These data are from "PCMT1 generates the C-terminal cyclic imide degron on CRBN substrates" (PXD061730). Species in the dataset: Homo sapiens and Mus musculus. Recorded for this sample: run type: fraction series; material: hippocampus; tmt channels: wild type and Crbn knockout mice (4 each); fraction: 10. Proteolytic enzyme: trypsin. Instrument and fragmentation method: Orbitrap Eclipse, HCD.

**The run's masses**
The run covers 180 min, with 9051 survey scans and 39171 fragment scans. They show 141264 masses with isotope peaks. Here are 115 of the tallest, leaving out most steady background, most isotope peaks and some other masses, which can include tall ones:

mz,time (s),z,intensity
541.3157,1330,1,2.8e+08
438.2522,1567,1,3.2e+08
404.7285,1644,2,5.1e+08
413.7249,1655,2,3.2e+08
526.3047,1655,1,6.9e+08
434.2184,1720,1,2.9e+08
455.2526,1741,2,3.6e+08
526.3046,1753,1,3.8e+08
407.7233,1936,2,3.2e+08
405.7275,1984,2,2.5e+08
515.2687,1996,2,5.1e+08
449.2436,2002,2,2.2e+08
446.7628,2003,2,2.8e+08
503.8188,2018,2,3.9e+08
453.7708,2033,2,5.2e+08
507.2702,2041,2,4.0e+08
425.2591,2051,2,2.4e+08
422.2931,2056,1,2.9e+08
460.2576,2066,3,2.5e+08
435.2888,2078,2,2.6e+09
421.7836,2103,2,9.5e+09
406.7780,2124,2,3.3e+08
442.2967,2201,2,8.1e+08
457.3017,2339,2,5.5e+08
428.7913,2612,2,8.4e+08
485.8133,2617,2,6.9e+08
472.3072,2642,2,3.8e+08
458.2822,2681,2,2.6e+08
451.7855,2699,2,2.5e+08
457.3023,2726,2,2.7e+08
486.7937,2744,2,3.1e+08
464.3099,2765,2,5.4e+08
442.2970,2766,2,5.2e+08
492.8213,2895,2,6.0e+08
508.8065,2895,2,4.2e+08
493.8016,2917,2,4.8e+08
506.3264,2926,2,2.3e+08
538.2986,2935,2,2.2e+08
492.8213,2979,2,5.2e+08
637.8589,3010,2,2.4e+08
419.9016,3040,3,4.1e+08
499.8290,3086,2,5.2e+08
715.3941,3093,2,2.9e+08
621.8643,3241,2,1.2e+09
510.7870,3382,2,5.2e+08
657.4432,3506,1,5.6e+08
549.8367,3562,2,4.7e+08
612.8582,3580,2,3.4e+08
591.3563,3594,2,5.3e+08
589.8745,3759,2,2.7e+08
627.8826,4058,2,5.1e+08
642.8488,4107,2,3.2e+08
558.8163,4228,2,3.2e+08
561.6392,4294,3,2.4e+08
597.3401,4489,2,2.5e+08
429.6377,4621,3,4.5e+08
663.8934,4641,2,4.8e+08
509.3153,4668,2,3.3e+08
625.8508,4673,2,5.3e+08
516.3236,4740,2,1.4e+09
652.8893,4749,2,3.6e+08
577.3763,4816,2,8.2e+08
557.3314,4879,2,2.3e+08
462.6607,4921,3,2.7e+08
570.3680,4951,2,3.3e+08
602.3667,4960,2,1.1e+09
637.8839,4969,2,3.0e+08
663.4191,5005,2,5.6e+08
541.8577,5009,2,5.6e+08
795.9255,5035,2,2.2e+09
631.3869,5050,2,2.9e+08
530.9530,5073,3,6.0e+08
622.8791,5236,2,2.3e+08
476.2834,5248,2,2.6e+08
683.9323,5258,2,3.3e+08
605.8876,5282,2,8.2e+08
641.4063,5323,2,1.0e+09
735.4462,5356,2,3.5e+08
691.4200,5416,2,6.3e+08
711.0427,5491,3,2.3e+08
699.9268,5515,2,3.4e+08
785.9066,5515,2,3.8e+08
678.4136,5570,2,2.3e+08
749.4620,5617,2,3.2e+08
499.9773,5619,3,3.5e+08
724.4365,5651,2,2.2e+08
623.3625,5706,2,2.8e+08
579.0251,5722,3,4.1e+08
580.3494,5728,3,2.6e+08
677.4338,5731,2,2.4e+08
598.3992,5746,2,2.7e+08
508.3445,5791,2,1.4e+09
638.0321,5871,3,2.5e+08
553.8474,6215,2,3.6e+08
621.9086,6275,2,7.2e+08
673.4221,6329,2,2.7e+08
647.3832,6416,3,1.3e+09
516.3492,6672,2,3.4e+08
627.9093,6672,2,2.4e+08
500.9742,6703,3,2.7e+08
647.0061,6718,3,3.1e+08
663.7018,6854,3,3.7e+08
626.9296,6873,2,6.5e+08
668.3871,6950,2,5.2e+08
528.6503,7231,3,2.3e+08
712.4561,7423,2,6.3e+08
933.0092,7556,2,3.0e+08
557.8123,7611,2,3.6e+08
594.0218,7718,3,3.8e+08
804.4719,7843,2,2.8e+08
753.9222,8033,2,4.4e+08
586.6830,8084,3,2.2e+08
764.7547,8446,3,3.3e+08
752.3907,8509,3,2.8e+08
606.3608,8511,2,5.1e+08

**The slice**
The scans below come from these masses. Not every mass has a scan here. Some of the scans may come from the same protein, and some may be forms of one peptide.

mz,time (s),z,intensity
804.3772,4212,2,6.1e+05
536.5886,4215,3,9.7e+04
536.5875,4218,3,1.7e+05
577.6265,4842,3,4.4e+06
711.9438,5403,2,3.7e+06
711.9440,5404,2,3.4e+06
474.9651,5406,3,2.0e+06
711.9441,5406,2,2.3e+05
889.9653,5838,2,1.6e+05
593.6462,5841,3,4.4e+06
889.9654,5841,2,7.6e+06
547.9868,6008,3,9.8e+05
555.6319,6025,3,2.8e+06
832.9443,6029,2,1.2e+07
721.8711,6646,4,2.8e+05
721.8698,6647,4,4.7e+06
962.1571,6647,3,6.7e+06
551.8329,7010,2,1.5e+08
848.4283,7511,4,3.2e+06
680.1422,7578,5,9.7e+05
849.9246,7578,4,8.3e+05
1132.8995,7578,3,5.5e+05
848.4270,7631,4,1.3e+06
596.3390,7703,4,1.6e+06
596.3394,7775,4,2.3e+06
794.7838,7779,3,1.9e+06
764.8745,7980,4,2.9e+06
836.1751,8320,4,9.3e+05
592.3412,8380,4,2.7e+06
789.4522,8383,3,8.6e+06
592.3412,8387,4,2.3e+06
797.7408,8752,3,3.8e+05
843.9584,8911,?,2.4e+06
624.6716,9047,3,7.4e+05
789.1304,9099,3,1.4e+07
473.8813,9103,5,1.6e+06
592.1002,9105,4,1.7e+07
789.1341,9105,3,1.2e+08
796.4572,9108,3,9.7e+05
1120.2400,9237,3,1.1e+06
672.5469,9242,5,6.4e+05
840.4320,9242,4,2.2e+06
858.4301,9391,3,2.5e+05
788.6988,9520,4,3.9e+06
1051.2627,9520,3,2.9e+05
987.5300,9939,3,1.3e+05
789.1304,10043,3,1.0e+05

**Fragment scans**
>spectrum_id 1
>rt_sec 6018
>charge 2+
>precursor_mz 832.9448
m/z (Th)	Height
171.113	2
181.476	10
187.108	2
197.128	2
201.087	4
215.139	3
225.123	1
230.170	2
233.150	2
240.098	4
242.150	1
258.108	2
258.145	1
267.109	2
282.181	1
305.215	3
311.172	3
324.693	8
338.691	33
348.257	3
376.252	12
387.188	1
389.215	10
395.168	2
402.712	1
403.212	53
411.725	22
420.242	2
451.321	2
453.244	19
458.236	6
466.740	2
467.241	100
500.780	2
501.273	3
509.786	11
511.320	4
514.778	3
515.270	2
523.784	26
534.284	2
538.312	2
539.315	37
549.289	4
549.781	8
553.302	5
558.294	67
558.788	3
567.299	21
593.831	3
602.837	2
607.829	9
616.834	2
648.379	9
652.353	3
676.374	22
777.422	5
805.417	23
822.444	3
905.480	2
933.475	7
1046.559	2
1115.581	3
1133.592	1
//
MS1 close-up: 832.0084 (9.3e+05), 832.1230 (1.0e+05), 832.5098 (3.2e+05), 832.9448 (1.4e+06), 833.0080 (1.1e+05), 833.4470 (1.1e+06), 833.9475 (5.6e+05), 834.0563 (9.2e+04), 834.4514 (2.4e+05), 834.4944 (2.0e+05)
First choice: [+304.2071]-AYHEQLSVAEIT [99%]
What each peak is: internal VA at 171.113, internal SV at 187.108, internal AE at 201.087, y2-H2O at 215.139, y2 at 233.150, internal EQ-H2O at 240.098, internal QL at 242.150, internal EQ at 258.108, internal SVA at 258.145, internal HE at 267.109, cleaved tag at 305.215, a1 at 348.257, b1 at 376.252, internal SVAE at 387.188, internal HEQ at 395.168, a2 at 511.320, b6-H2O++ at 514.778, b6-NH3++ at 515.270, b6++ at 523.784, b2 at 539.315, b7-H2O++ at 558.294, b7-NH3++ at 558.788, b7++ at 567.299, b8-H2O++ at 607.829, b8++ at 616.834, a3 at 648.379, b9++ at 652.353, b3 at 676.374, a4 at 777.422, b4 at 805.417, a5 at 905.480, b5 at 933.475, b6 at 1046.559, b7-H2O at 1115.581, b7 at 1133.592

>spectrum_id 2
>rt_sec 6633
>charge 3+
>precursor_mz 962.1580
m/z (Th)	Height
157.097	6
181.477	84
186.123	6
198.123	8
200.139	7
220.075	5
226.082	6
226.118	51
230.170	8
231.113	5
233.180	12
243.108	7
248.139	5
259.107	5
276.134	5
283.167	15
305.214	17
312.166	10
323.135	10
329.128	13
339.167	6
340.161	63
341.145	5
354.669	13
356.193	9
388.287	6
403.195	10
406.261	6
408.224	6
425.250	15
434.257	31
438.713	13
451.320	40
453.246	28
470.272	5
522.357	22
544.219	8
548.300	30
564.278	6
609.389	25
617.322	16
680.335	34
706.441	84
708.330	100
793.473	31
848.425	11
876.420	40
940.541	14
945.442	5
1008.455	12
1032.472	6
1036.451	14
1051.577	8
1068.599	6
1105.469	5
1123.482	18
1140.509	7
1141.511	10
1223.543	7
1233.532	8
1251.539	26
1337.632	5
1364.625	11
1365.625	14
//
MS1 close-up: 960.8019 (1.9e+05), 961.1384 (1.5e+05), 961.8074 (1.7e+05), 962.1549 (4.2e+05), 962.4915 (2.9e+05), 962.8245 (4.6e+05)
First choice: [+304.2071]-ENC[+57.0215]PAC[+57.0215]SQLPQNIQFSPSAK[+304.2071] [99%]
What each peak is: internal PQ-CO at 198.123, internal PQ at 226.118, internal QN at 243.108, internal QF-CO at 248.139, internal QF at 276.134, cleaved tag at 305.214, internal C[+57.0215]PA at 329.128, internal PQN at 340.161, internal QNI at 356.193, a1 at 406.261, b1 at 434.257, y1 at 451.320, internal LPQN at 453.246, y2 at 522.357, internal PAC[+57.0215]SQ at 544.219, b2 at 548.300, y3 at 609.389, a3 at 680.335, y4 at 706.441, b3 at 708.330, y5 at 793.473, a5 at 848.425, b5 at 876.420, y6 at 940.541, a6 at 1008.455, b6 at 1036.451, y7-NH3 at 1051.577, y7 at 1068.599, b7-H2O at 1105.469, b7 at 1123.482, a8 at 1223.543, b8-H2O at 1233.532, b8 at 1251.539, b9 at 1364.625, b9 iso1 at 1365.625

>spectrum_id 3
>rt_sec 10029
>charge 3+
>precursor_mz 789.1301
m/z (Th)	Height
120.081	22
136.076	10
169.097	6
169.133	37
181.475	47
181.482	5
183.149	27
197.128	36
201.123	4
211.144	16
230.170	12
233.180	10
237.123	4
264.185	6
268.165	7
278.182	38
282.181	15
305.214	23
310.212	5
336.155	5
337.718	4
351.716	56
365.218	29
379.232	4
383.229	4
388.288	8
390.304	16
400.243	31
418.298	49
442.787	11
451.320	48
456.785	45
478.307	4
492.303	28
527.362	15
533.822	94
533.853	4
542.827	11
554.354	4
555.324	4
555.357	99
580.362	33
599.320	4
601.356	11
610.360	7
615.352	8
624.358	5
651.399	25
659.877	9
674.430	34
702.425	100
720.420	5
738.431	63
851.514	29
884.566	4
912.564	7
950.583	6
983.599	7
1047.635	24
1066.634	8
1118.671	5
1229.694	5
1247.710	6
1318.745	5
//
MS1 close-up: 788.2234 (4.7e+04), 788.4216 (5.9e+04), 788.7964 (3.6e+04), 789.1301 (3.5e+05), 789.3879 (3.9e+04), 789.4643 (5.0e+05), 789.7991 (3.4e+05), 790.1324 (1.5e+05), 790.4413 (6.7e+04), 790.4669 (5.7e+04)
First choice: [+304.2071]-IHFPLATYAPVISAEK[+304.2071] [99%]
What each peak is: imm. F at 120.081, imm. Y at 136.076, internal AP at 169.097, internal PV-CO at 169.133, internal PL-CO at 183.149, internal PV at 197.128, internal IS at 201.123, internal PL at 211.144, internal APV at 268.165, b2++ at 278.182, internal PLA at 282.181, cleaved tag at 305.214, internal PVI at 310.212, internal ATY at 336.155, b3++ at 351.716, internal PLAT at 383.229, a1 at 390.304, b4++ at 400.243, b1 at 418.298, y1 at 451.320, b5++ at 456.785, b6++ at 492.303, a2 at 527.362, b7-H2O++ at 533.822, b7++ at 542.827, y13+++ at 555.324, b2 at 555.357, y2 at 580.362, b8-H2O++ at 615.352, b8++ at 624.358, y3 at 651.399, b9++ at 659.877, a3 at 674.430, b3 at 702.425, y4-H2O at 720.420, y4 at 738.431, y5 at 851.514, a5 at 884.566, b5 at 912.564, y6 at 950.583, b6 at 983.599, y7 at 1047.635, b7-H2O at 1066.634, y8 at 1118.671, b8-H2O at 1229.694, b8 at 1247.710, b9 at 1318.745

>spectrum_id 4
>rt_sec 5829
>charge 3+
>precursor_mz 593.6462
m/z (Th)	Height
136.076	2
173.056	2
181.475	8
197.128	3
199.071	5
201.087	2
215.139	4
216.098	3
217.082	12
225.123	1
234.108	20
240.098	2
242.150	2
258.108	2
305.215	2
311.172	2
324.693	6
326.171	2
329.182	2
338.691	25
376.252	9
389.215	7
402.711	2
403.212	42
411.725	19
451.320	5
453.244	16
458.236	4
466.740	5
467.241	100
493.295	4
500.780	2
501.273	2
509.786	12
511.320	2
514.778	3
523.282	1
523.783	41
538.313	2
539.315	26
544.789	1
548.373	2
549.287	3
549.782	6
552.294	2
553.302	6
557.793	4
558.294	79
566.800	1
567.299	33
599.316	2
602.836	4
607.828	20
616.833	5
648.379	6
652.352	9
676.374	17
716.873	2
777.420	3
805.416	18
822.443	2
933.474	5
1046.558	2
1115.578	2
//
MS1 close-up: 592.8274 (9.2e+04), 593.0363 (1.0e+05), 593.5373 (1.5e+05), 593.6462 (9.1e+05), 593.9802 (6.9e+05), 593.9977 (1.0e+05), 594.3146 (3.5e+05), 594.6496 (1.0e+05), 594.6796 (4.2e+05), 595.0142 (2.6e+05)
Relative to scan 1, the neutral mass is about 114.04 Da heavier. Shared peaks include that scan's b3, b4, b5, b6, b6++, b7++, b8++ and b9++.
First choice: [+304.2071]-AYHEQLSVAEITN [99%]
What each peak is: imm. Y at 136.076, internal IT-H2O at 197.128, internal AE at 201.087, internal IT at 215.139, y2-H2O at 216.098, y2-NH3 at 217.082, y2 at 234.108, internal EQ-H2O at 240.098, internal QL at 242.150, internal EQ at 258.108, cleaved tag at 305.215, y3-H2O at 329.182, b3++ at 338.691, b1 at 376.252, b4++ at 403.212, b5-H2O++ at 458.236, b5++ at 467.241, a2 at 511.320, b6-H2O++ at 514.778, b6++ at 523.783, b2 at 539.315, b7-H2O++ at 558.294, b7++ at 567.299, b8-H2O++ at 607.828, b8++ at 616.833, a3 at 648.379, b9++ at 652.352, b3 at 676.374, b10++ at 716.873, a4 at 777.420, b4 at 805.416, b5 at 933.474, b6 at 1046.558, b7-H2O at 1115.578

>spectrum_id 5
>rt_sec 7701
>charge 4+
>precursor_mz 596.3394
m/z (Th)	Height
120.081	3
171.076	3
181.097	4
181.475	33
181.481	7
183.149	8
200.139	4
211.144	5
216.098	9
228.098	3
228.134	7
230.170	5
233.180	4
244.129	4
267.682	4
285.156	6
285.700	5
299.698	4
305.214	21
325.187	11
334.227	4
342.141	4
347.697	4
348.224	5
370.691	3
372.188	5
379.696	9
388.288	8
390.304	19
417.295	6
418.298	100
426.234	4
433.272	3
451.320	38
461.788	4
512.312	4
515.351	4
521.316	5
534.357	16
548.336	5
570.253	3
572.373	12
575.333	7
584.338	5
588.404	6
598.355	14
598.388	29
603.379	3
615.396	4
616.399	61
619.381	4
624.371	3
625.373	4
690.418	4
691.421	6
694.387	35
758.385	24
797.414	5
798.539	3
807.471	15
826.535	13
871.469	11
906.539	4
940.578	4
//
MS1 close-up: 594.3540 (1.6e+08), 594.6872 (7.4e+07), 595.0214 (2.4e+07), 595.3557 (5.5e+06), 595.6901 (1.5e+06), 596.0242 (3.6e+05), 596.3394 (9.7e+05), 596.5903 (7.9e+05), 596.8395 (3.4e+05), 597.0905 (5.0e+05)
First choice: [+304.2071]-IPTPLNTSGVQVIC[+57.0215]M[+15.9949]K[+304.2071] [99%]
What each peak is: internal PL-CO at 183.149, internal LN-CO at 200.139, internal PL at 211.144, internal NT at 216.098, internal LN at 228.134, internal SGV at 244.129, internal GVQ at 285.156, cleaved tag at 305.214, internal PLN at 325.187, y3-CH4SO++ at 347.697, internal SGVQ at 372.188, y3++ at 379.696, a1 at 390.304, b1 at 418.298, internal TPLN at 426.234, y1 at 451.320, b2 at 515.351, y2-CH4SO at 534.357, a3 at 588.404, y2 at 598.355, b3-H2O at 598.388, b3 at 616.399, y3-CH4SO at 694.387, y3 at 758.385, a5 at 798.539, y4-CH4SO at 807.471, b5 at 826.535, y4 at 871.469, y5-CH4SO at 906.539, b6 at 940.578

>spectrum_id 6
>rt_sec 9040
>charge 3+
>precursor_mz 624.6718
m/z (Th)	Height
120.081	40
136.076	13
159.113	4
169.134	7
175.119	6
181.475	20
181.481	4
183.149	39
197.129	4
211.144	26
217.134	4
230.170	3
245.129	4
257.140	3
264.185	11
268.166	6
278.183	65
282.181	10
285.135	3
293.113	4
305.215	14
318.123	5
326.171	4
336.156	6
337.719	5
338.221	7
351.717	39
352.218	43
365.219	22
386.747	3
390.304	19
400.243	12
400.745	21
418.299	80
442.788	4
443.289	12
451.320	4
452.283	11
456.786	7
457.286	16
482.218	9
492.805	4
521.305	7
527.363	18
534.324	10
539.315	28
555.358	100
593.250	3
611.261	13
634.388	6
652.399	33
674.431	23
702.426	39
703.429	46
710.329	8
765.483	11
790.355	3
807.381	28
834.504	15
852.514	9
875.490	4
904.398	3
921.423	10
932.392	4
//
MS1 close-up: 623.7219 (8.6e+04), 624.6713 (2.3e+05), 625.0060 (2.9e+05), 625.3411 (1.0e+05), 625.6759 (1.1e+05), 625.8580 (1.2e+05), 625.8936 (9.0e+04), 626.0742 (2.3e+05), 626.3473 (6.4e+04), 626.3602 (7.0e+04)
First choice: [+304.2071]-FSLLSVNPVEFC[+57.0215]R [99%]
What each peak is: imm. F at 120.081, y1 at 175.119, cleaved tag at 305.215, y2-NH3 at 318.123, internal PVE at 326.171, b1 at 452.283, y3 at 482.218, b2-H2O at 521.305, b2 at 539.315, y4-H2O at 593.250, y4 at 611.261, b3-H2O at 634.388, b3 at 652.399, y5 at 710.329, b4 at 765.483, y6-NH3 at 790.355, y6 at 807.381, b5-H2O at 834.504, b5 at 852.514, y7-NH3 at 904.398, y7 at 921.423

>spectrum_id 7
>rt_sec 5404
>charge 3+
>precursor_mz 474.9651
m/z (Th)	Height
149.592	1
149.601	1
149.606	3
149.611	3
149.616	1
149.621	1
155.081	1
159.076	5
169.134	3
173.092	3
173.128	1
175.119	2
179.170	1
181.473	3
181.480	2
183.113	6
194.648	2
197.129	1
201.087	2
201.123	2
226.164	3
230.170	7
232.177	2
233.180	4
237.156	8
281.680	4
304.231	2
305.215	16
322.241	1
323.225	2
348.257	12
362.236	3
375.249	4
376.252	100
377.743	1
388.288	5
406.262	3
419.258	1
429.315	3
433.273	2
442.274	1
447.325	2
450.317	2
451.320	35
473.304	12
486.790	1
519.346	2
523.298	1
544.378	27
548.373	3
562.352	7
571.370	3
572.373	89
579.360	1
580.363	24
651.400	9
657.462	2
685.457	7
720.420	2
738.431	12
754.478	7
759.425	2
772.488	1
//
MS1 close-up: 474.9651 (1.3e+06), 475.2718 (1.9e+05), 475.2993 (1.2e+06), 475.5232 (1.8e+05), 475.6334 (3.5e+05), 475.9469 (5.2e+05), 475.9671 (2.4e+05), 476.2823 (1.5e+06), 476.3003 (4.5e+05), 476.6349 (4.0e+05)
Relative to scan 3, the neutral mass is about 942.49 Da lighter. Recurring here: that scan's y1, y2, y3 and y4. Shifted by that mass: scan 3's b9 to 376.252 (b1 here).
First choice: [+304.2071]-APVISAEK[+304.2071] [99%]
What each peak is: internal SA at 159.076, internal PV-CO at 169.134, internal AE-CO at 173.092, internal IS-CO at 173.128, internal IS-H2O at 183.113, internal PV at 197.129, internal AE at 201.087, internal IS at 201.123, y1++ at 226.164, y2-H2O++ at 281.680, cleaved tag at 305.215, a1 at 348.257, b1 at 376.252, y1 at 451.320, b2 at 473.304, a3 at 544.378, y2-H2O at 562.352, b3 at 572.373, y2 at 580.363, y3 at 651.400, a4 at 657.462, b4 at 685.457, y4-H2O at 720.420, y4 at 738.431, b5-H2O at 754.478, b5 at 772.488

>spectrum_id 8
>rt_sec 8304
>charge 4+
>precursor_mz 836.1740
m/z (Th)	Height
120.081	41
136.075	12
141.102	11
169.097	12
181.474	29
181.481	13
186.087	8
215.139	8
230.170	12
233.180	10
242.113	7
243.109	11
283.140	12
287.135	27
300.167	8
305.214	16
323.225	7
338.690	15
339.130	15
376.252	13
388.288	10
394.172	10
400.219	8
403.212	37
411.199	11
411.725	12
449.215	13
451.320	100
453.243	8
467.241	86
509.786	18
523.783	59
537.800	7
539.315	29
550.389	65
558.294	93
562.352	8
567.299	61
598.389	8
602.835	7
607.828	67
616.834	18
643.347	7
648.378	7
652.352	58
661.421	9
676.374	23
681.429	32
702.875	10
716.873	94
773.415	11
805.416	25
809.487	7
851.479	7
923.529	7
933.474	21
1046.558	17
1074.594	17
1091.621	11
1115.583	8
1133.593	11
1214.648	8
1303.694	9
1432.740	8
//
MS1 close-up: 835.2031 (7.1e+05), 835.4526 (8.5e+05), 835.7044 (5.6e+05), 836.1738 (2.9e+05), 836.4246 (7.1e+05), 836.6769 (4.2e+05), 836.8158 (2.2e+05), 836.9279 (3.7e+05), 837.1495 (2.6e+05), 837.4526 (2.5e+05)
First choice: unknown

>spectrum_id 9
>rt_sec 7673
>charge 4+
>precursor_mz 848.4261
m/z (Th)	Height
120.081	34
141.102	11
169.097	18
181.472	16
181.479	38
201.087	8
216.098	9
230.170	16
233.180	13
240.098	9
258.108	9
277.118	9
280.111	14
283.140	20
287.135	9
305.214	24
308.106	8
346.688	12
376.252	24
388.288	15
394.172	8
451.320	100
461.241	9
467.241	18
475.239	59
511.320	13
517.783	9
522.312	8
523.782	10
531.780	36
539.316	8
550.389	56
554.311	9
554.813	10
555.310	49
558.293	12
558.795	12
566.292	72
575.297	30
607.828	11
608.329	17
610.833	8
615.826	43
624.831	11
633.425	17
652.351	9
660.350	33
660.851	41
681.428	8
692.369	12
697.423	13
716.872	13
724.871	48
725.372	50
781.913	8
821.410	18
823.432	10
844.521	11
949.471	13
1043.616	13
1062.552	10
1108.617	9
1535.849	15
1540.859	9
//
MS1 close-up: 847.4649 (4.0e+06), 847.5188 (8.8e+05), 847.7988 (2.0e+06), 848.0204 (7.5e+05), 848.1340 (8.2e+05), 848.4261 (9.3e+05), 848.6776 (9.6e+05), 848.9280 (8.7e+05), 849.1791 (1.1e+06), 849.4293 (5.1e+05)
First choice: [+304.2071]-AYH[+15.9949]EQLSVAEITNAC[+57.0215]FEPANQM[+15.9949]VK[+304.2071] [60%] / none of these [40%]
What each peak is: imm. F at 120.081, internal PA-CO at 141.102, internal PA at 169.097, internal AE at 201.087, internal TN at 216.098, internal EQ-H2O at 240.098, internal EQ at 258.108, internal FE at 277.118, internal C[+57.0215]F-CO at 280.111, internal PAN at 283.140, internal TNA at 287.135, cleaved tag at 305.214, internal C[+57.0215]F at 308.106, b3++ at 346.688, b1 at 376.252, y1 at 451.320, b5++ at 475.239, a2 at 511.320, y7-CH4SO++ at 522.312, b6++ at 531.780, b2 at 539.316, y2 at 550.389, y7++ at 554.311, y7++ iso1 at 554.813, b7-H2O++ at 566.292, b7++ at 575.297, b8-H2O++ at 615.826, b8++ at 624.831, y3-CH4SO at 633.425, b9++ at 660.350, b9++ iso1 at 660.851, b3 at 692.369, y3 at 697.423, b10++ at 724.871, b10++ iso1 at 725.372, b4 at 821.410, b5 at 949.471, y7-CH4SO at 1043.616, b6 at 1062.552

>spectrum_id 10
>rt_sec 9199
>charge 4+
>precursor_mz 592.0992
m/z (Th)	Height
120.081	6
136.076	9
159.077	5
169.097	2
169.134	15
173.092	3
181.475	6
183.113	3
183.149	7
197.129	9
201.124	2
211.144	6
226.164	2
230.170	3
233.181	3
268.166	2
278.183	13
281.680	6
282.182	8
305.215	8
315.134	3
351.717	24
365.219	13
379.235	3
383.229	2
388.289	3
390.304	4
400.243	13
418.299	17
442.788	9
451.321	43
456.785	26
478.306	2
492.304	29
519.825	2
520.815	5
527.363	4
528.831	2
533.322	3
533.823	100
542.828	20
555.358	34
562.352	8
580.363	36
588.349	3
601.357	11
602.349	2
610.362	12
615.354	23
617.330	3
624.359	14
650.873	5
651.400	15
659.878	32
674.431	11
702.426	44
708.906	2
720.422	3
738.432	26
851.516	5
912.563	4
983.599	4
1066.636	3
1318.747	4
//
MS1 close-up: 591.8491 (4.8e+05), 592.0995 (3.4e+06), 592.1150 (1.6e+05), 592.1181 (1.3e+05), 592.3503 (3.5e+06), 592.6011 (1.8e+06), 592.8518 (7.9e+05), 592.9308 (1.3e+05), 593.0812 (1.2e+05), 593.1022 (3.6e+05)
The same neutral mass as scan 3, at another charge, but 14 min earlier. Shared peaks include scan 3's b8++, b9, b9++, y1, y2, y3, y4 and y5.
First choice: [+304.2071]-IHFPLATYAPVISAEK[+304.2071] [99%]
What each peak is: imm. F at 120.081, imm. Y at 136.076, internal SA at 159.077, internal AP at 169.097, internal PV-CO at 169.134, internal AT at 173.092, internal IS-H2O at 183.113, internal PL-CO at 183.149, internal PV at 197.129, internal IS at 201.124, internal PL at 211.144, y1++ at 226.164, internal APV at 268.166, b2++ at 278.183, y2-H2O++ at 281.680, internal PLA at 282.182, cleaved tag at 305.215, b3++ at 351.717, internal PLAT at 383.229, a1 at 390.304, b4++ at 400.243, b1 at 418.299, y1 at 451.321, b5++ at 456.785, b6++ at 492.304, a2 at 527.363, b7-H2O++ at 533.823, b7++ at 542.828, b2 at 555.358, y2-H2O at 562.352, y2 at 580.363, b8-H2O++ at 615.354, internal PLATYA at 617.330, b8++ at 624.359, b9-H2O++ at 650.873, y3 at 651.400, b9++ at 659.878, a3 at 674.431, b3 at 702.426, y4-H2O at 720.422, y4 at 738.432, y5 at 851.516, b5 at 912.563, b6 at 983.599, b7-H2O at 1066.636, b9 at 1318.747

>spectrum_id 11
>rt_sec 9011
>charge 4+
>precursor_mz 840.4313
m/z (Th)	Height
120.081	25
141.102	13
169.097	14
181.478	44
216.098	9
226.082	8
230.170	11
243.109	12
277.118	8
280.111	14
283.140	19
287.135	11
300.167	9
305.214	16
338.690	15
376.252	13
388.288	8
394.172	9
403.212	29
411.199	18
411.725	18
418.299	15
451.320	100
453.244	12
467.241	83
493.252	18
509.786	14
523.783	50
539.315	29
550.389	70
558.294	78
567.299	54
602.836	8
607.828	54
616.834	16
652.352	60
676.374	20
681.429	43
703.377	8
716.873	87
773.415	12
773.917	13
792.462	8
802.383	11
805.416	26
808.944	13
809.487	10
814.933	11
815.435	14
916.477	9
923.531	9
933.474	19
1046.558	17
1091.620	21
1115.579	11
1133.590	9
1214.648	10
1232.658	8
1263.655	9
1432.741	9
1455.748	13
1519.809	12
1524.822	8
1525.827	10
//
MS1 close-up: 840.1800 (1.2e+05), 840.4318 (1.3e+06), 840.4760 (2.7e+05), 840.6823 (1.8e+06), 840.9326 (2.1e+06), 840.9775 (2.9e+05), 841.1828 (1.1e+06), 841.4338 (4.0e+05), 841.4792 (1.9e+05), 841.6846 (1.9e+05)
Relative to scan 4, this peptide measures about 1579.78 Da heavier. The peaks in common include scan 4's b5, b5++, b6, b6++, b7++, b8++, b9++ and b10++.
First choice: [+304.2071]-AYHEQLSVAEITNAC[+57.0215]FEPANQMVK[+304.2071] [99%]
What each peak is: imm. F at 120.081, internal PA-CO at 141.102, internal PA at 169.097, internal TN at 216.098, internal NQ at 243.109, internal FE at 277.118, internal PAN at 283.140, internal TNA at 287.135, cleaved tag at 305.214, b3++ at 338.690, b1 at 376.252, b4++ at 403.212, internal PANQ at 411.199, y1 at 451.320, b5++ at 467.241, b6++ at 523.783, b2 at 539.315, y2 at 550.389, b7-H2O++ at 558.294, b7++ at 567.299, b8-H2O++ at 607.828, b8++ at 616.834, b9++ at 652.352, b3 at 676.374, y3 at 681.429, b10++ at 716.873, b11++ at 773.415, b11++ iso1 at 773.917, y4-NH3 at 792.462, b4 at 805.416, y4 at 809.487, b12-H2O++ at 814.933, b12-H2O++ iso1 at 815.435, b14++ at 916.477, y5 at 923.531, b5 at 933.474, b6 at 1046.558, y7 at 1091.620, b7-H2O at 1115.579, b7 at 1133.590, b8-H2O at 1214.648, b8 at 1232.658, b10 at 1432.741

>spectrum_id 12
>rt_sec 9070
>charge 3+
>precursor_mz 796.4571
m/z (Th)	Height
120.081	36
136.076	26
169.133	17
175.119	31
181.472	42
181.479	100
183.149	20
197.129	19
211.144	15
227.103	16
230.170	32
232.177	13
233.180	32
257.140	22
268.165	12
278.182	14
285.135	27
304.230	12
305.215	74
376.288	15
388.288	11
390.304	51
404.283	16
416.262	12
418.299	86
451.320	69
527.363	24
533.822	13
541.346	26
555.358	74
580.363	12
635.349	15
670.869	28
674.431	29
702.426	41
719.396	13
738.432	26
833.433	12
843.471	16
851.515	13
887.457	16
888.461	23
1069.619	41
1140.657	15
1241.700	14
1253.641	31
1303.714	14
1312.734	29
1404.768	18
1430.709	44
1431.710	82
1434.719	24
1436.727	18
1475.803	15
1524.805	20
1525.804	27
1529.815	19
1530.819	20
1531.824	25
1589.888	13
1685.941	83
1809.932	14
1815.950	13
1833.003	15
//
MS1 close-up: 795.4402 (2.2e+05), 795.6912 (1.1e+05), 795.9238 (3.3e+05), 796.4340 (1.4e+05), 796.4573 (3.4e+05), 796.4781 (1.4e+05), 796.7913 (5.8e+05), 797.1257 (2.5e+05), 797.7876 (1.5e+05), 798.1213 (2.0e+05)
First choice: no reliable match

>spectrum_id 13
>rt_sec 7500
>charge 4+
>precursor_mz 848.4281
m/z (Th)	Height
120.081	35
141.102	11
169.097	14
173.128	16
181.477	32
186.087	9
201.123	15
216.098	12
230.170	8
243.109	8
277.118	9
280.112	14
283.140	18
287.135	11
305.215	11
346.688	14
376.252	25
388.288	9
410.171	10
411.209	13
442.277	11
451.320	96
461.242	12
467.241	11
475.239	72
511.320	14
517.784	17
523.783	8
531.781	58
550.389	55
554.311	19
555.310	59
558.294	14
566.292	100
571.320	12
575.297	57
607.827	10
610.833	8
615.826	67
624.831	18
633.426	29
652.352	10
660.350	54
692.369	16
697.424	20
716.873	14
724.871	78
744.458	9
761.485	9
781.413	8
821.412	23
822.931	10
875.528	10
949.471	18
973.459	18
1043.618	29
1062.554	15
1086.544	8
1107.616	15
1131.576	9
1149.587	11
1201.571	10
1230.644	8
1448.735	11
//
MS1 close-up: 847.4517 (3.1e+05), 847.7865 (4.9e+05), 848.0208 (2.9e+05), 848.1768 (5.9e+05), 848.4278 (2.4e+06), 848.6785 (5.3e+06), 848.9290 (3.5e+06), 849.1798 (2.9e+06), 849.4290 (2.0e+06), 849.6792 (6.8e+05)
First choice: no reliable match

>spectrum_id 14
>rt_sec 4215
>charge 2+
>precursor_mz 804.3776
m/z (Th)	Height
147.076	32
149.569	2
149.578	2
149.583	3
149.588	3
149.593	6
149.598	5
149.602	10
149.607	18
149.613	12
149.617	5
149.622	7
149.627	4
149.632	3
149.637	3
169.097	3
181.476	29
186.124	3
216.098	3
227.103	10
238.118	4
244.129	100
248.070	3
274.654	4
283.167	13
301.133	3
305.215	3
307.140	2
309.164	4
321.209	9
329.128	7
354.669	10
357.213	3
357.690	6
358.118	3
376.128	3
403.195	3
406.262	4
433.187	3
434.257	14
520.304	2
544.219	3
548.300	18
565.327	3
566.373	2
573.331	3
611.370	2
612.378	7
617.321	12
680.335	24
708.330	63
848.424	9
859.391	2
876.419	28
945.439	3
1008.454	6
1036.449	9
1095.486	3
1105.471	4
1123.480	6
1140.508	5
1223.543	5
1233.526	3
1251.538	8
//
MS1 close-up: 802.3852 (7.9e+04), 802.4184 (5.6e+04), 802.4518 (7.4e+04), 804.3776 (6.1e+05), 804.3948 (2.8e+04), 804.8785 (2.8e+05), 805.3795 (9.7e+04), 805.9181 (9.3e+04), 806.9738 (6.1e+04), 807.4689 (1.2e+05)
Relative to scan 2, this peptide measures about 1276.71 Da lighter. The peaks in common include that scan's b1, b2, b3, b5, b6, b7 and b8.
First choice: [+304.2071]-ENC[+57.0215]PAC[+57.0215]SQLPQ [99%]
What each peak is: y1 at 147.076, internal PA at 169.097, internal SQ at 216.098, y2-NH3 at 227.103, y2 at 244.129, internal C[+57.0215]S at 248.070, cleaved tag at 305.215, internal C[+57.0215]PA at 329.128, y3 at 357.213, internal C[+57.0215]SQ-H2O at 358.118, internal C[+57.0215]SQ at 376.128, a1 at 406.262, b1 at 434.257, a2 at 520.304, internal PAC[+57.0215]SQ at 544.219, b2 at 548.300, a3 at 680.335, b3 at 708.330, a5 at 848.424, b5-NH3 at 859.391, b5 at 876.419, a6 at 1008.454, b6 at 1036.449, a7 at 1095.486, b7-H2O at 1105.471, b7 at 1123.480, a8 at 1223.543, b8-H2O at 1233.526, b8 at 1251.538

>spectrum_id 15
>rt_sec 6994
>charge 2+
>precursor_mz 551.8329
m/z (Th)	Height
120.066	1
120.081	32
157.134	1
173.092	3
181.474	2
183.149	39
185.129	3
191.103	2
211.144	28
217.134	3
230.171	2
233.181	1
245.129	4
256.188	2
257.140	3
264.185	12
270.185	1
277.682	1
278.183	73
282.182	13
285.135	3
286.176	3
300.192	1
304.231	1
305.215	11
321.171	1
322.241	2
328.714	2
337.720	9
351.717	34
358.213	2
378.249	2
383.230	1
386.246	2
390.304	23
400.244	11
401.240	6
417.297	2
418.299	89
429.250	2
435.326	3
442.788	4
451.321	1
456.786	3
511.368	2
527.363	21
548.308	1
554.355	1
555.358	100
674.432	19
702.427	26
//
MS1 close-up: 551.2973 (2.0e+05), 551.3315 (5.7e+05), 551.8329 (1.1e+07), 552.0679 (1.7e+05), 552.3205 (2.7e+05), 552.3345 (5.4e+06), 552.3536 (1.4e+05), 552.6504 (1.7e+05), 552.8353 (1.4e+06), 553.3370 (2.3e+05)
Compared with scan 10, this peptide measures about 1262.72 Da lighter. The peaks in common include scan 10's b1, b2, b3, b4++ and b5++.
First choice: [+304.2071]-IHFPLAT [98%]
What each peak is: y1 at 120.066, imm. F at 120.081, internal LA-CO at 157.134, y2-H2O at 173.092, internal PL-CO at 183.149, internal LA at 185.129, y2 at 191.103, internal PL at 211.144, internal FP-CO at 217.134, internal FP at 245.129, internal HF-CO at 257.140, internal PLA at 282.182, internal HF at 285.135, y3-H2O at 286.176, cleaved tag at 305.215, internal FPL at 358.213, y4-H2O at 383.230, a1 at 390.304, b4++ at 400.244, y4 at 401.240, b1 at 418.299, internal FPLA at 429.250, b5++ at 456.786, a2 at 527.363, y5 at 548.308, b2 at 555.358, a3 at 674.432, b3 at 702.427

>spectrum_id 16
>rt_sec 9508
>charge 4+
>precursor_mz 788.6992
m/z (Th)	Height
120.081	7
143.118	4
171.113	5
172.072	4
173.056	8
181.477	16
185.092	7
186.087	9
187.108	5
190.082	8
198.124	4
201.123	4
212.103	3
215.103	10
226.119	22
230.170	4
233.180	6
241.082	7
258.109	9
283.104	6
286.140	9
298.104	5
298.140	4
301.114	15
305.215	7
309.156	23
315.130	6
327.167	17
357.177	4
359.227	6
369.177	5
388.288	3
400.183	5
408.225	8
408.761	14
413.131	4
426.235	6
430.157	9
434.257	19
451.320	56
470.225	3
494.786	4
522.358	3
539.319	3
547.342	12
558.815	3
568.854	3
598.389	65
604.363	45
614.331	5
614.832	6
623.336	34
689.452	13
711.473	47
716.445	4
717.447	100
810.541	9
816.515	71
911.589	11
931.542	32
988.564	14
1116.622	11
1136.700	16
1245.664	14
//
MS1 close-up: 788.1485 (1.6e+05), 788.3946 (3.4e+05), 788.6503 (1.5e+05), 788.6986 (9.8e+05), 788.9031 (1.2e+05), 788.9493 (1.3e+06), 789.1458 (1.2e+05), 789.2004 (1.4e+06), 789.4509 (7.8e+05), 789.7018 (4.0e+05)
First choice: [+304.2071]-ELGLVDGQELAVADVTTPQTVLFK[+304.2071] [99%]
What each peak is: imm. F at 120.081, internal LG-CO at 143.118, internal LG at 171.113, internal DG at 173.056, internal GQ at 186.087, internal VD-CO at 187.108, internal PQ-CO at 198.124, internal VT at 201.123, internal VD at 215.103, internal PQ at 226.119, internal QE at 258.109, internal VAD at 286.140, internal DGQ at 301.114, cleaved tag at 305.215, internal TPQ-H2O at 309.156, internal GQE at 315.130, internal TPQ at 327.167, internal AVAD at 357.177, internal VDGQ at 400.183, internal PQTV at 426.235, internal DGQE at 430.157, b1 at 434.257, y1 at 451.320, internal PQTVL at 539.319, b2 at 547.342, y7++ at 568.854, y2 at 598.389, b3 at 604.363, a4 at 689.452, y3 at 711.473, b4 at 717.447, y4 at 810.541, b5 at 816.515, y5 at 911.589, b6 at 931.542, b7 at 988.564, b8 at 1116.622, y7 at 1136.700, b9 at 1245.664

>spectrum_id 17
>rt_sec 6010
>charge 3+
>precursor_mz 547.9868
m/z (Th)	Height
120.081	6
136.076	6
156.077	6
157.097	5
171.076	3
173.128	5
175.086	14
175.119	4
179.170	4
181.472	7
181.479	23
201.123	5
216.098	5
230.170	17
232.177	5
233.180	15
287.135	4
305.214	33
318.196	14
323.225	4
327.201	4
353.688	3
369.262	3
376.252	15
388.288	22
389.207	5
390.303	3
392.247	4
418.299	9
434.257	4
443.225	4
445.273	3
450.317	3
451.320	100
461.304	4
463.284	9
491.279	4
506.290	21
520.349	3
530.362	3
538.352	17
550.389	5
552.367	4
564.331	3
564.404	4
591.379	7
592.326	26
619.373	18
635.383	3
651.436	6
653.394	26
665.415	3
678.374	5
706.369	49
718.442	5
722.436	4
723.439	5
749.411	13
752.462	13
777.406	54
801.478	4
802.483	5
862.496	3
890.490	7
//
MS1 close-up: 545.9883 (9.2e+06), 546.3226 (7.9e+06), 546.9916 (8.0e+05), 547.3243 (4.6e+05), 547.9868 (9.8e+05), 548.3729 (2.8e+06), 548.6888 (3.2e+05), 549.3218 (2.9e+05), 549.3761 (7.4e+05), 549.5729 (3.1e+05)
First choice: [+304.2071]-ASENAIVW[+15.9949]K[+304.2071] [90%]
What each peak is: cleaved tag at 305.214, y2++ at 327.201, b1 at 376.252, b2-H2O at 445.273, y1 at 451.320, b2 at 463.284, a3 at 564.331, b3 at 592.326, y2-H2O at 635.383, y2 at 653.394, a4 at 678.374, b4 at 706.369, a5 at 749.411, y3 at 752.462, b5 at 777.406, a6 at 862.496, b6 at 890.490

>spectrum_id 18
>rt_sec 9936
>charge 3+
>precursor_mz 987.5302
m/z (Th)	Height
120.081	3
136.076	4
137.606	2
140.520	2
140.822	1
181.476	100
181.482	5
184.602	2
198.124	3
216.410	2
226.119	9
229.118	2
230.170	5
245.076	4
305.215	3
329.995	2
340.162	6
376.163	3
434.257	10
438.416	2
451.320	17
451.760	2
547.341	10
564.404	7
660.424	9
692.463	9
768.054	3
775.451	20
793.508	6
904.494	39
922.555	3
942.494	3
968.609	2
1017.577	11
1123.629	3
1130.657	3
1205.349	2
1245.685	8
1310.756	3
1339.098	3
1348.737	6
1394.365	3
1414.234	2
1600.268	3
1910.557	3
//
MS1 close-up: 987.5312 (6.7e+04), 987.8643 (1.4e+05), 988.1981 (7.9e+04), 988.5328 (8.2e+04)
First choice: [+304.2071]-ELLDEILDFGYPQNSETGALK[+304.2071] [99%]
What each peak is: imm. F at 120.081, imm. Y at 136.076, internal PQ-CO at 198.124, internal PQ at 226.119, internal LD at 229.118, internal DE at 245.076, cleaved tag at 305.215, internal PQN at 340.162, b1 at 434.257, y1 at 451.320, b2 at 547.341, y2 at 564.404, b3 at 660.424, y4 at 692.463, b4 at 775.451, y5 at 793.508, b5 at 904.494, y6 at 922.555, b6 at 1017.577, y8 at 1123.629, b7 at 1130.657, b8 at 1245.685, y10 at 1348.737

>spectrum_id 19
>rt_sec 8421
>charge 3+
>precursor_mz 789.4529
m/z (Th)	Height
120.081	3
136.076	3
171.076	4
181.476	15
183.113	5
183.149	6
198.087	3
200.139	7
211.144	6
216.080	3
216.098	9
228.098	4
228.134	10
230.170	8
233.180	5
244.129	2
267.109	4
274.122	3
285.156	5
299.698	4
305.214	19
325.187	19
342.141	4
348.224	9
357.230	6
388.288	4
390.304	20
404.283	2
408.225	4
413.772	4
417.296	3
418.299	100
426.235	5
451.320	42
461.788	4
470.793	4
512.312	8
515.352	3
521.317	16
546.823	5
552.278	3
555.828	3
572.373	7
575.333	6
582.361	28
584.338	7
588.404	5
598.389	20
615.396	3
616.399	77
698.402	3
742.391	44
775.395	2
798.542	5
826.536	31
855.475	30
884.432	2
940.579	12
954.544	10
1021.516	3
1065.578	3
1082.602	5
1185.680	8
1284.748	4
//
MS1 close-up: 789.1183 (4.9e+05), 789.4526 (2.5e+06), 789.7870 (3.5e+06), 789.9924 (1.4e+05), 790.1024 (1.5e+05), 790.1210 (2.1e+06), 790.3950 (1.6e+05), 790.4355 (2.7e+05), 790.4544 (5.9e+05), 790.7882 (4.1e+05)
Against scan 5, this peptide measures about 15.99 Da lighter. Recurring here: scan 5's b1, b2, b3, b5, b6 and y1. Shifted by that mass: that scan's y2 to 582.361, y3 to 742.391, y4 to 855.475.
First choice: [+304.2071]-IPTPLNTSGVQVIC[+57.0215]MK[+304.2071] [99%]
What each peak is: internal PL-CO at 183.149, internal NT-H2O at 198.087, internal LN-CO at 200.139, internal PL at 211.144, internal NT at 216.098, internal LN at 228.134, internal SGV at 244.129, internal IC[+57.0215] at 274.122, internal GVQ at 285.156, cleaved tag at 305.214, internal PLN at 325.187, a1 at 390.304, b1 at 418.299, internal TPLN at 426.235, y1 at 451.320, b2 at 515.352, y2 at 582.361, a3 at 588.404, b3-H2O at 598.389, b3 at 616.399, y3 at 742.391, a5 at 798.542, b5 at 826.536, y4 at 855.475, b6 at 940.579, y5 at 954.544, y6-NH3 at 1065.578, y6 at 1082.602, b9 at 1185.680, b10 at 1284.748

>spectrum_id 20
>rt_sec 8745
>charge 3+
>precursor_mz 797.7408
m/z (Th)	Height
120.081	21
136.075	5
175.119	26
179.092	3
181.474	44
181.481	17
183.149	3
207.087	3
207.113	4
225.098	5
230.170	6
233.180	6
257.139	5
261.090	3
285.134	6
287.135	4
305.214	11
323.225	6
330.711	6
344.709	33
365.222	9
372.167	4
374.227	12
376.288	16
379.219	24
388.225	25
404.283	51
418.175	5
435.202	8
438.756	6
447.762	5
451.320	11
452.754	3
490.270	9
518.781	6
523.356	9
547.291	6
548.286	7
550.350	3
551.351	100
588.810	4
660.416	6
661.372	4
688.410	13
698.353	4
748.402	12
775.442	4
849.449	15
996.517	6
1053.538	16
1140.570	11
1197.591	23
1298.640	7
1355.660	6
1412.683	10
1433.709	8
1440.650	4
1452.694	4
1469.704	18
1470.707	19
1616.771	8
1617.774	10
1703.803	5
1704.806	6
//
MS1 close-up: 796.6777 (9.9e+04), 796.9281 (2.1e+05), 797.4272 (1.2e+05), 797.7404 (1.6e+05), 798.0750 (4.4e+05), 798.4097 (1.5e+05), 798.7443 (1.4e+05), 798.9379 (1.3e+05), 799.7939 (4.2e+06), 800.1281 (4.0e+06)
First choice: [+304.2071]-VFHSFGGGTGSGFTSLLMER [99%]
What each peak is: imm. F at 120.081, y1 at 175.119, internal HS-H2O at 207.087, internal HS at 225.098, internal FH-CO at 257.139, internal ME at 261.090, internal FH at 285.134, y2-NH3 at 287.135, cleaved tag at 305.214, b3++ at 344.709, internal FHS at 372.167, a1 at 376.288, b4-H2O++ at 379.219, b4++ at 388.225, b1 at 404.283, y3-NH3 at 418.175, y3 at 435.202, b5-H2O++ at 452.754, b6++ at 490.270, b7++ at 518.781, a2 at 523.356, b8++ at 547.291, y4 at 548.286, b2 at 551.351, b9-H2O++ at 588.810, a3 at 660.416, y5 at 661.372, b3 at 688.410, b12++ at 698.353, y6 at 748.402, b4 at 775.442, y7 at 849.449, y8 at 996.517, y9 at 1053.538, y10 at 1140.570, y11 at 1197.591, y12 at 1298.640, y13 at 1355.660, y14 at 1412.683, y15 at 1469.704, y15 iso1 at 1470.707, y16 at 1616.771, y16 iso1 at 1617.774, y17 at 1703.803, y17 iso1 at 1704.806

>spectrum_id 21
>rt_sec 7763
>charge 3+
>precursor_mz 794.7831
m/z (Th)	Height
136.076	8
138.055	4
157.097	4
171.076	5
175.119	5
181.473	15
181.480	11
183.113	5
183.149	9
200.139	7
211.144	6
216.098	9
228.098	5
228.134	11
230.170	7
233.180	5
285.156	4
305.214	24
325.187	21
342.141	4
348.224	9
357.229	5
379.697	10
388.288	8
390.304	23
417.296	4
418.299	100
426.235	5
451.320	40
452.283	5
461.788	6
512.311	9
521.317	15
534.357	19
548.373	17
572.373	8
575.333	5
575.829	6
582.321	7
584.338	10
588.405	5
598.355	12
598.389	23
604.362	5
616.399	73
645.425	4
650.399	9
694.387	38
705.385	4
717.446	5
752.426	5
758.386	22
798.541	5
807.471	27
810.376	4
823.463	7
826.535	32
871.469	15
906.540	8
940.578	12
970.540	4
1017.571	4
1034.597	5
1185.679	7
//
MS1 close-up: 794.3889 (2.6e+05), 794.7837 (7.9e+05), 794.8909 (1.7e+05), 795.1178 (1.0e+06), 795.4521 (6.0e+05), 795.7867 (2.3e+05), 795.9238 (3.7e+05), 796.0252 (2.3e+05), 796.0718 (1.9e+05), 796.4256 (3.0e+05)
The same neutral mass as scan 5, at another charge. The peaks in common include scan 5's b3, b5, b6, y1, y2, y3, y3++ and y4.
First choice: [+304.2071]-IPTPLNTSGVQVIC[+57.0215]M[+15.9949]K[+304.2071] [99%]
What each peak is: internal GV at 157.097, internal PL-CO at 183.149, internal LN-CO at 200.139, internal PL at 211.144, internal NT at 216.098, internal LN at 228.134, internal GVQ at 285.156, cleaved tag at 305.214, internal PLN at 325.187, y3++ at 379.697, a1 at 390.304, b1 at 418.299, internal TPLN at 426.235, y1 at 451.320, y2-CH4SO at 534.357, a3 at 588.405, y2 at 598.355, b3-H2O at 598.389, b3 at 616.399, y3-CH4SO at 694.387, y3 at 758.386, a5 at 798.541, y4-CH4SO at 807.471, b5 at 826.535, y4 at 871.469, y5-CH4SO at 906.540, b6 at 940.578, y5 at 970.540, y6-CH4SO at 1034.597, b9 at 1185.679

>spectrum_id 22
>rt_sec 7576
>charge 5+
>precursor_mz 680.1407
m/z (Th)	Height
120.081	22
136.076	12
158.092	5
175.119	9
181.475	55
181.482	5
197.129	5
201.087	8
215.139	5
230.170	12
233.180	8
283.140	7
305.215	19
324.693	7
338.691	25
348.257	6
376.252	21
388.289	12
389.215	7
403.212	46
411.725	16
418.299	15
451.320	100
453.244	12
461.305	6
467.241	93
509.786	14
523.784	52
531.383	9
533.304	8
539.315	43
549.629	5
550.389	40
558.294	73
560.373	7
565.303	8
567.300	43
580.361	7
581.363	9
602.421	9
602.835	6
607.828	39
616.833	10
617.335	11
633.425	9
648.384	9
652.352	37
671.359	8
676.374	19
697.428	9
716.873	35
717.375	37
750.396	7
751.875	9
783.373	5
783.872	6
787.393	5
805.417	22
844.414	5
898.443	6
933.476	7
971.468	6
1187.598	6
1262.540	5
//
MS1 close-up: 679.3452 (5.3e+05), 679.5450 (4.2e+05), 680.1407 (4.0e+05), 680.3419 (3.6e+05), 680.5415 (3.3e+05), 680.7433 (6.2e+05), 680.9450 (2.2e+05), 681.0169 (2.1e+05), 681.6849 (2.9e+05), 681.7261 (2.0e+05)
Relative to scan 11, this peptide measures about 37.97 Da heavier. The peaks in common include that scan's b5++, b6++, b7++, b8++, b9++, b10++, y1 and y2.
First choice: [+304.2071]-AYHEQLSVAEITNAC[+57.0215]FEPANQM[+15.9949]VK[+304.2071] and a sodium ion in place of a proton (+21.982 Da), position not fixed by the fragments [90%]
What each peak is: imm. F at 120.081, imm. Y at 136.076, internal IT-H2O at 197.129, internal AE at 201.087, internal IT at 215.139, internal PAN at 283.140, cleaved tag at 305.215, b3++ at 338.691, a1 at 348.257, b1 at 376.252, b4++ at 403.212, y1 at 451.320, b5++ at 467.241, b6++ at 523.784, b2 at 539.315, y2 at 550.389, b7-H2O++ at 558.294, b7++ at 567.300, b8-H2O++ at 607.828, b8++ at 616.833, b8++ iso1 at 617.335, y3-CH4SO at 633.425, a3 at 648.384, b9++ at 652.352, b3 at 676.374, y3 at 697.428, b10++ at 716.873, b10++ iso1 at 717.375, y10++ at 783.373, y10++ iso1 at 783.872, b4 at 805.417, b5 at 933.476

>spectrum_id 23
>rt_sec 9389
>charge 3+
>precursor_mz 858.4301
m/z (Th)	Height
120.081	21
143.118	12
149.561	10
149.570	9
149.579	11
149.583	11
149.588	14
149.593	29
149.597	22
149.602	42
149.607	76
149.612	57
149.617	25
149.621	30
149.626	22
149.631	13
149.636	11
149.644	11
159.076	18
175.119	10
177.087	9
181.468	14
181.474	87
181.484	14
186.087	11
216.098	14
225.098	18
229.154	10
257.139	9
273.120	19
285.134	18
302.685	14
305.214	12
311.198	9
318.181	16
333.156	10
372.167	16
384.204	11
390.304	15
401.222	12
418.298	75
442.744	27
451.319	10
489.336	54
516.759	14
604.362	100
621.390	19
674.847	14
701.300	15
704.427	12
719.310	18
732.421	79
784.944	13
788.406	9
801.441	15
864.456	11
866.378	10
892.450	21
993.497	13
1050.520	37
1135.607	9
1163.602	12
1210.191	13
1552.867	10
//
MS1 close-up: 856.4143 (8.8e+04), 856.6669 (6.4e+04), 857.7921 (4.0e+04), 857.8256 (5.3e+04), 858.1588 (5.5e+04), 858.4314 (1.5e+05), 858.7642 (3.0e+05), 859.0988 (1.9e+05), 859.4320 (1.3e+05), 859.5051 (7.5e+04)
First choice: [+304.2071]-LADQC[+57.0215]TGLQGFLVFHSFGGGTG [99%]
What each peak is: imm. F at 120.081, y2-H2O at 159.076, y2 at 177.087, y3-H2O at 216.098, y4-H2O at 273.120, cleaved tag at 305.214, internal GFL at 318.181, internal QGF at 333.156, internal FHS at 372.167, internal VFH at 384.204, a1 at 390.304, b1 at 418.298, b2 at 489.336, b3 at 604.362, y8-H2O at 701.300, a4 at 704.427, y8 at 719.310, b4 at 732.421, a5 at 864.456, y9 at 866.378, b5 at 892.450, b6 at 993.497, b7 at 1050.520, a8 at 1135.607, b8 at 1163.602

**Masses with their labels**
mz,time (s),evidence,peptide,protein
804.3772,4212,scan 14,[+304.2071]-ENC[+57.0215]PAC[+57.0215]SQLPQ,Uba3
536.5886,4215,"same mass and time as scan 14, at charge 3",[+304.2071]-ENC[+57.0215]PAC[+57.0215]SQLPQ,Uba3
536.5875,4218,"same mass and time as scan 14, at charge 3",[+304.2071]-ENC[+57.0215]PAC[+57.0215]SQLPQ,Uba3
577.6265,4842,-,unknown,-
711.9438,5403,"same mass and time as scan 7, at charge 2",[+304.2071]-APVISAEK[+304.2071],Tuba1b (or a close relative)
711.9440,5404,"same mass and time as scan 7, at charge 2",[+304.2071]-APVISAEK[+304.2071],Tuba1b (or a close relative)
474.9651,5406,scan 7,[+304.2071]-APVISAEK[+304.2071],Tuba1b (or a close relative)
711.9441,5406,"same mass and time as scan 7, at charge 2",[+304.2071]-APVISAEK[+304.2071],Tuba1b (or a close relative)
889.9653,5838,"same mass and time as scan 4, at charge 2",[+304.2071]-AYHEQLSVAEITN,Tuba1b (or a close relative)
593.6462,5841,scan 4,[+304.2071]-AYHEQLSVAEITN,Tuba1b (or a close relative)
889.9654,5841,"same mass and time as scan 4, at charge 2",[+304.2071]-AYHEQLSVAEITN,Tuba1b (or a close relative)
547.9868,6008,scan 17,[+304.2071]-ASENAIVW[+15.9949]K[+304.2071],Ap2m1
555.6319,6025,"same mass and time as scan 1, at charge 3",[+304.2071]-AYHEQLSVAEIT,Tuba1b (or a close relative)
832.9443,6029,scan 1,[+304.2071]-AYHEQLSVAEIT,Tuba1b (or a close relative)
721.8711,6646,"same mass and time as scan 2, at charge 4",[+304.2071]-ENC[+57.0215]PAC[+57.0215]SQLPQNIQFSPSAK[+304.2071],Uba3
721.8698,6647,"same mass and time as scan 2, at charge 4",[+304.2071]-ENC[+57.0215]PAC[+57.0215]SQLPQNIQFSPSAK[+304.2071],Uba3
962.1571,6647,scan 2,[+304.2071]-ENC[+57.0215]PAC[+57.0215]SQLPQNIQFSPSAK[+304.2071],Uba3
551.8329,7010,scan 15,[+304.2071]-IHFPLAT,Tuba1b (or a close relative)
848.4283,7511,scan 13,unknown,-
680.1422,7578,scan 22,"[+304.2071]-AYHEQLSVAEITNAC[+57.0215]FEPANQM[+15.9949]VK[+304.2071] and a sodium ion in place of a proton (+21.982 Da), position not fixed by the fragments",Tuba1b (or a close relative)
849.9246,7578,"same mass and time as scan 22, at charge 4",[+304.2071]-AYHEQLSVAEITNAC[+57.0215]FEPANQM[+15.9949]VK[+304.2071] with a sodium ion in place of a proton (+21.982 Da); the site is not settled,Tuba1b (or a close relative)
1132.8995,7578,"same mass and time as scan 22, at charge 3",[+304.2071]-AYHEQLSVAEITNAC[+57.0215]FEPANQM[+15.9949]VK[+304.2071] with a sodium ion in place of a proton (+21.982 Da) (unlocalised),Tuba1b (or a close relative)
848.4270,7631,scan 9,[+304.2071]-AYH[+15.9949]EQLSVAEITNAC[+57.0215]FEPANQM[+15.9949]VK[+304.2071] (uncertain),"Tuba1b (or a close relative), if the peptide is right"
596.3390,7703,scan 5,[+304.2071]-IPTPLNTSGVQVIC[+57.0215]M[+15.9949]K[+304.2071],Ap2m1
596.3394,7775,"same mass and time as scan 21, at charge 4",[+304.2071]-IPTPLNTSGVQVIC[+57.0215]M[+15.9949]K[+304.2071],Ap2m1
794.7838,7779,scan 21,[+304.2071]-IPTPLNTSGVQVIC[+57.0215]M[+15.9949]K[+304.2071],Ap2m1
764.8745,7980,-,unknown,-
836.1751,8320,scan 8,unknown,-
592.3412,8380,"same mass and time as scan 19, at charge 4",[+304.2071]-IPTPLNTSGVQVIC[+57.0215]MK[+304.2071],Ap2m1
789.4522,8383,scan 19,[+304.2071]-IPTPLNTSGVQVIC[+57.0215]MK[+304.2071],Ap2m1
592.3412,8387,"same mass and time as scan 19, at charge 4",[+304.2071]-IPTPLNTSGVQVIC[+57.0215]MK[+304.2071],Ap2m1
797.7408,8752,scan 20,[+304.2071]-VFHSFGGGTGSGFTSLLMER,Tuba1b (or a close relative)
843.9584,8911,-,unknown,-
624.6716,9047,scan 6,[+304.2071]-FSLLSVNPVEFC[+57.0215]R,Angel2
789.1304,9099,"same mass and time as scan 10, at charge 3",[+304.2071]-IHFPLATYAPVISAEK[+304.2071],Tuba1b (or a close relative)
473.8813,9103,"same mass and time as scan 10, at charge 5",[+304.2071]-IHFPLATYAPVISAEK[+304.2071],Tuba1b (or a close relative)
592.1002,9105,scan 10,[+304.2071]-IHFPLATYAPVISAEK[+304.2071],Tuba1b (or a close relative)
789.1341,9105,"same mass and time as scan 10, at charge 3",[+304.2071]-IHFPLATYAPVISAEK[+304.2071],Tuba1b (or a close relative)
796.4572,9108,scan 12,unknown,-
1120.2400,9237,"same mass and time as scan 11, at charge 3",[+304.2071]-AYHEQLSVAEITNAC[+57.0215]FEPANQMVK[+304.2071],Tuba1b (or a close relative)
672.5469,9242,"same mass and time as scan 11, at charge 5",[+304.2071]-AYHEQLSVAEITNAC[+57.0215]FEPANQMVK[+304.2071],Tuba1b (or a close relative)
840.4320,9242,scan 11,[+304.2071]-AYHEQLSVAEITNAC[+57.0215]FEPANQMVK[+304.2071],Tuba1b (or a close relative)
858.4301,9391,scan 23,[+304.2071]-LADQC[+57.0215]TGLQGFLVFHSFGGGTG,Tuba1b (or a close relative)
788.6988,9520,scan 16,[+304.2071]-ELGLVDGQELAVADVTTPQTVLFK[+304.2071],Uba3
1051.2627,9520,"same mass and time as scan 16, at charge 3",[+304.2071]-ELGLVDGQELAVADVTTPQTVLFK[+304.2071],Uba3
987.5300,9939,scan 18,[+304.2071]-ELLDEILDFGYPQNSETGALK[+304.2071],Ap2m1
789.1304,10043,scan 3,[+304.2071]-IHFPLATYAPVISAEK[+304.2071],Tuba1b (or a close relative)

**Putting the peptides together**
- Scans 1, 3, 4, 7, 10, 11, 15, 20, 22 and 23: 8 peptides of Tubulin alpha-1B chain (Tuba1b, P05213). These scans cover residues 125-156 and 265-304 of its 451 residues. Each could also come from a close relative. Scan 9 may belong here too.
- Scans 2, 14 and 16: 3 peptides of NEDD8-activating enzyme E1 catalytic subunit (Uba3, Q8C878). These scans cover residues 362-381 and 435-458 of its 462 residues.
- Scans 5, 17, 18, 19 and 21: 3 peptides of AP-2 complex subunit mu (Ap2m1, P84091). These scans cover residues 110-130, 324-339 and 346-354 of its 435 residues.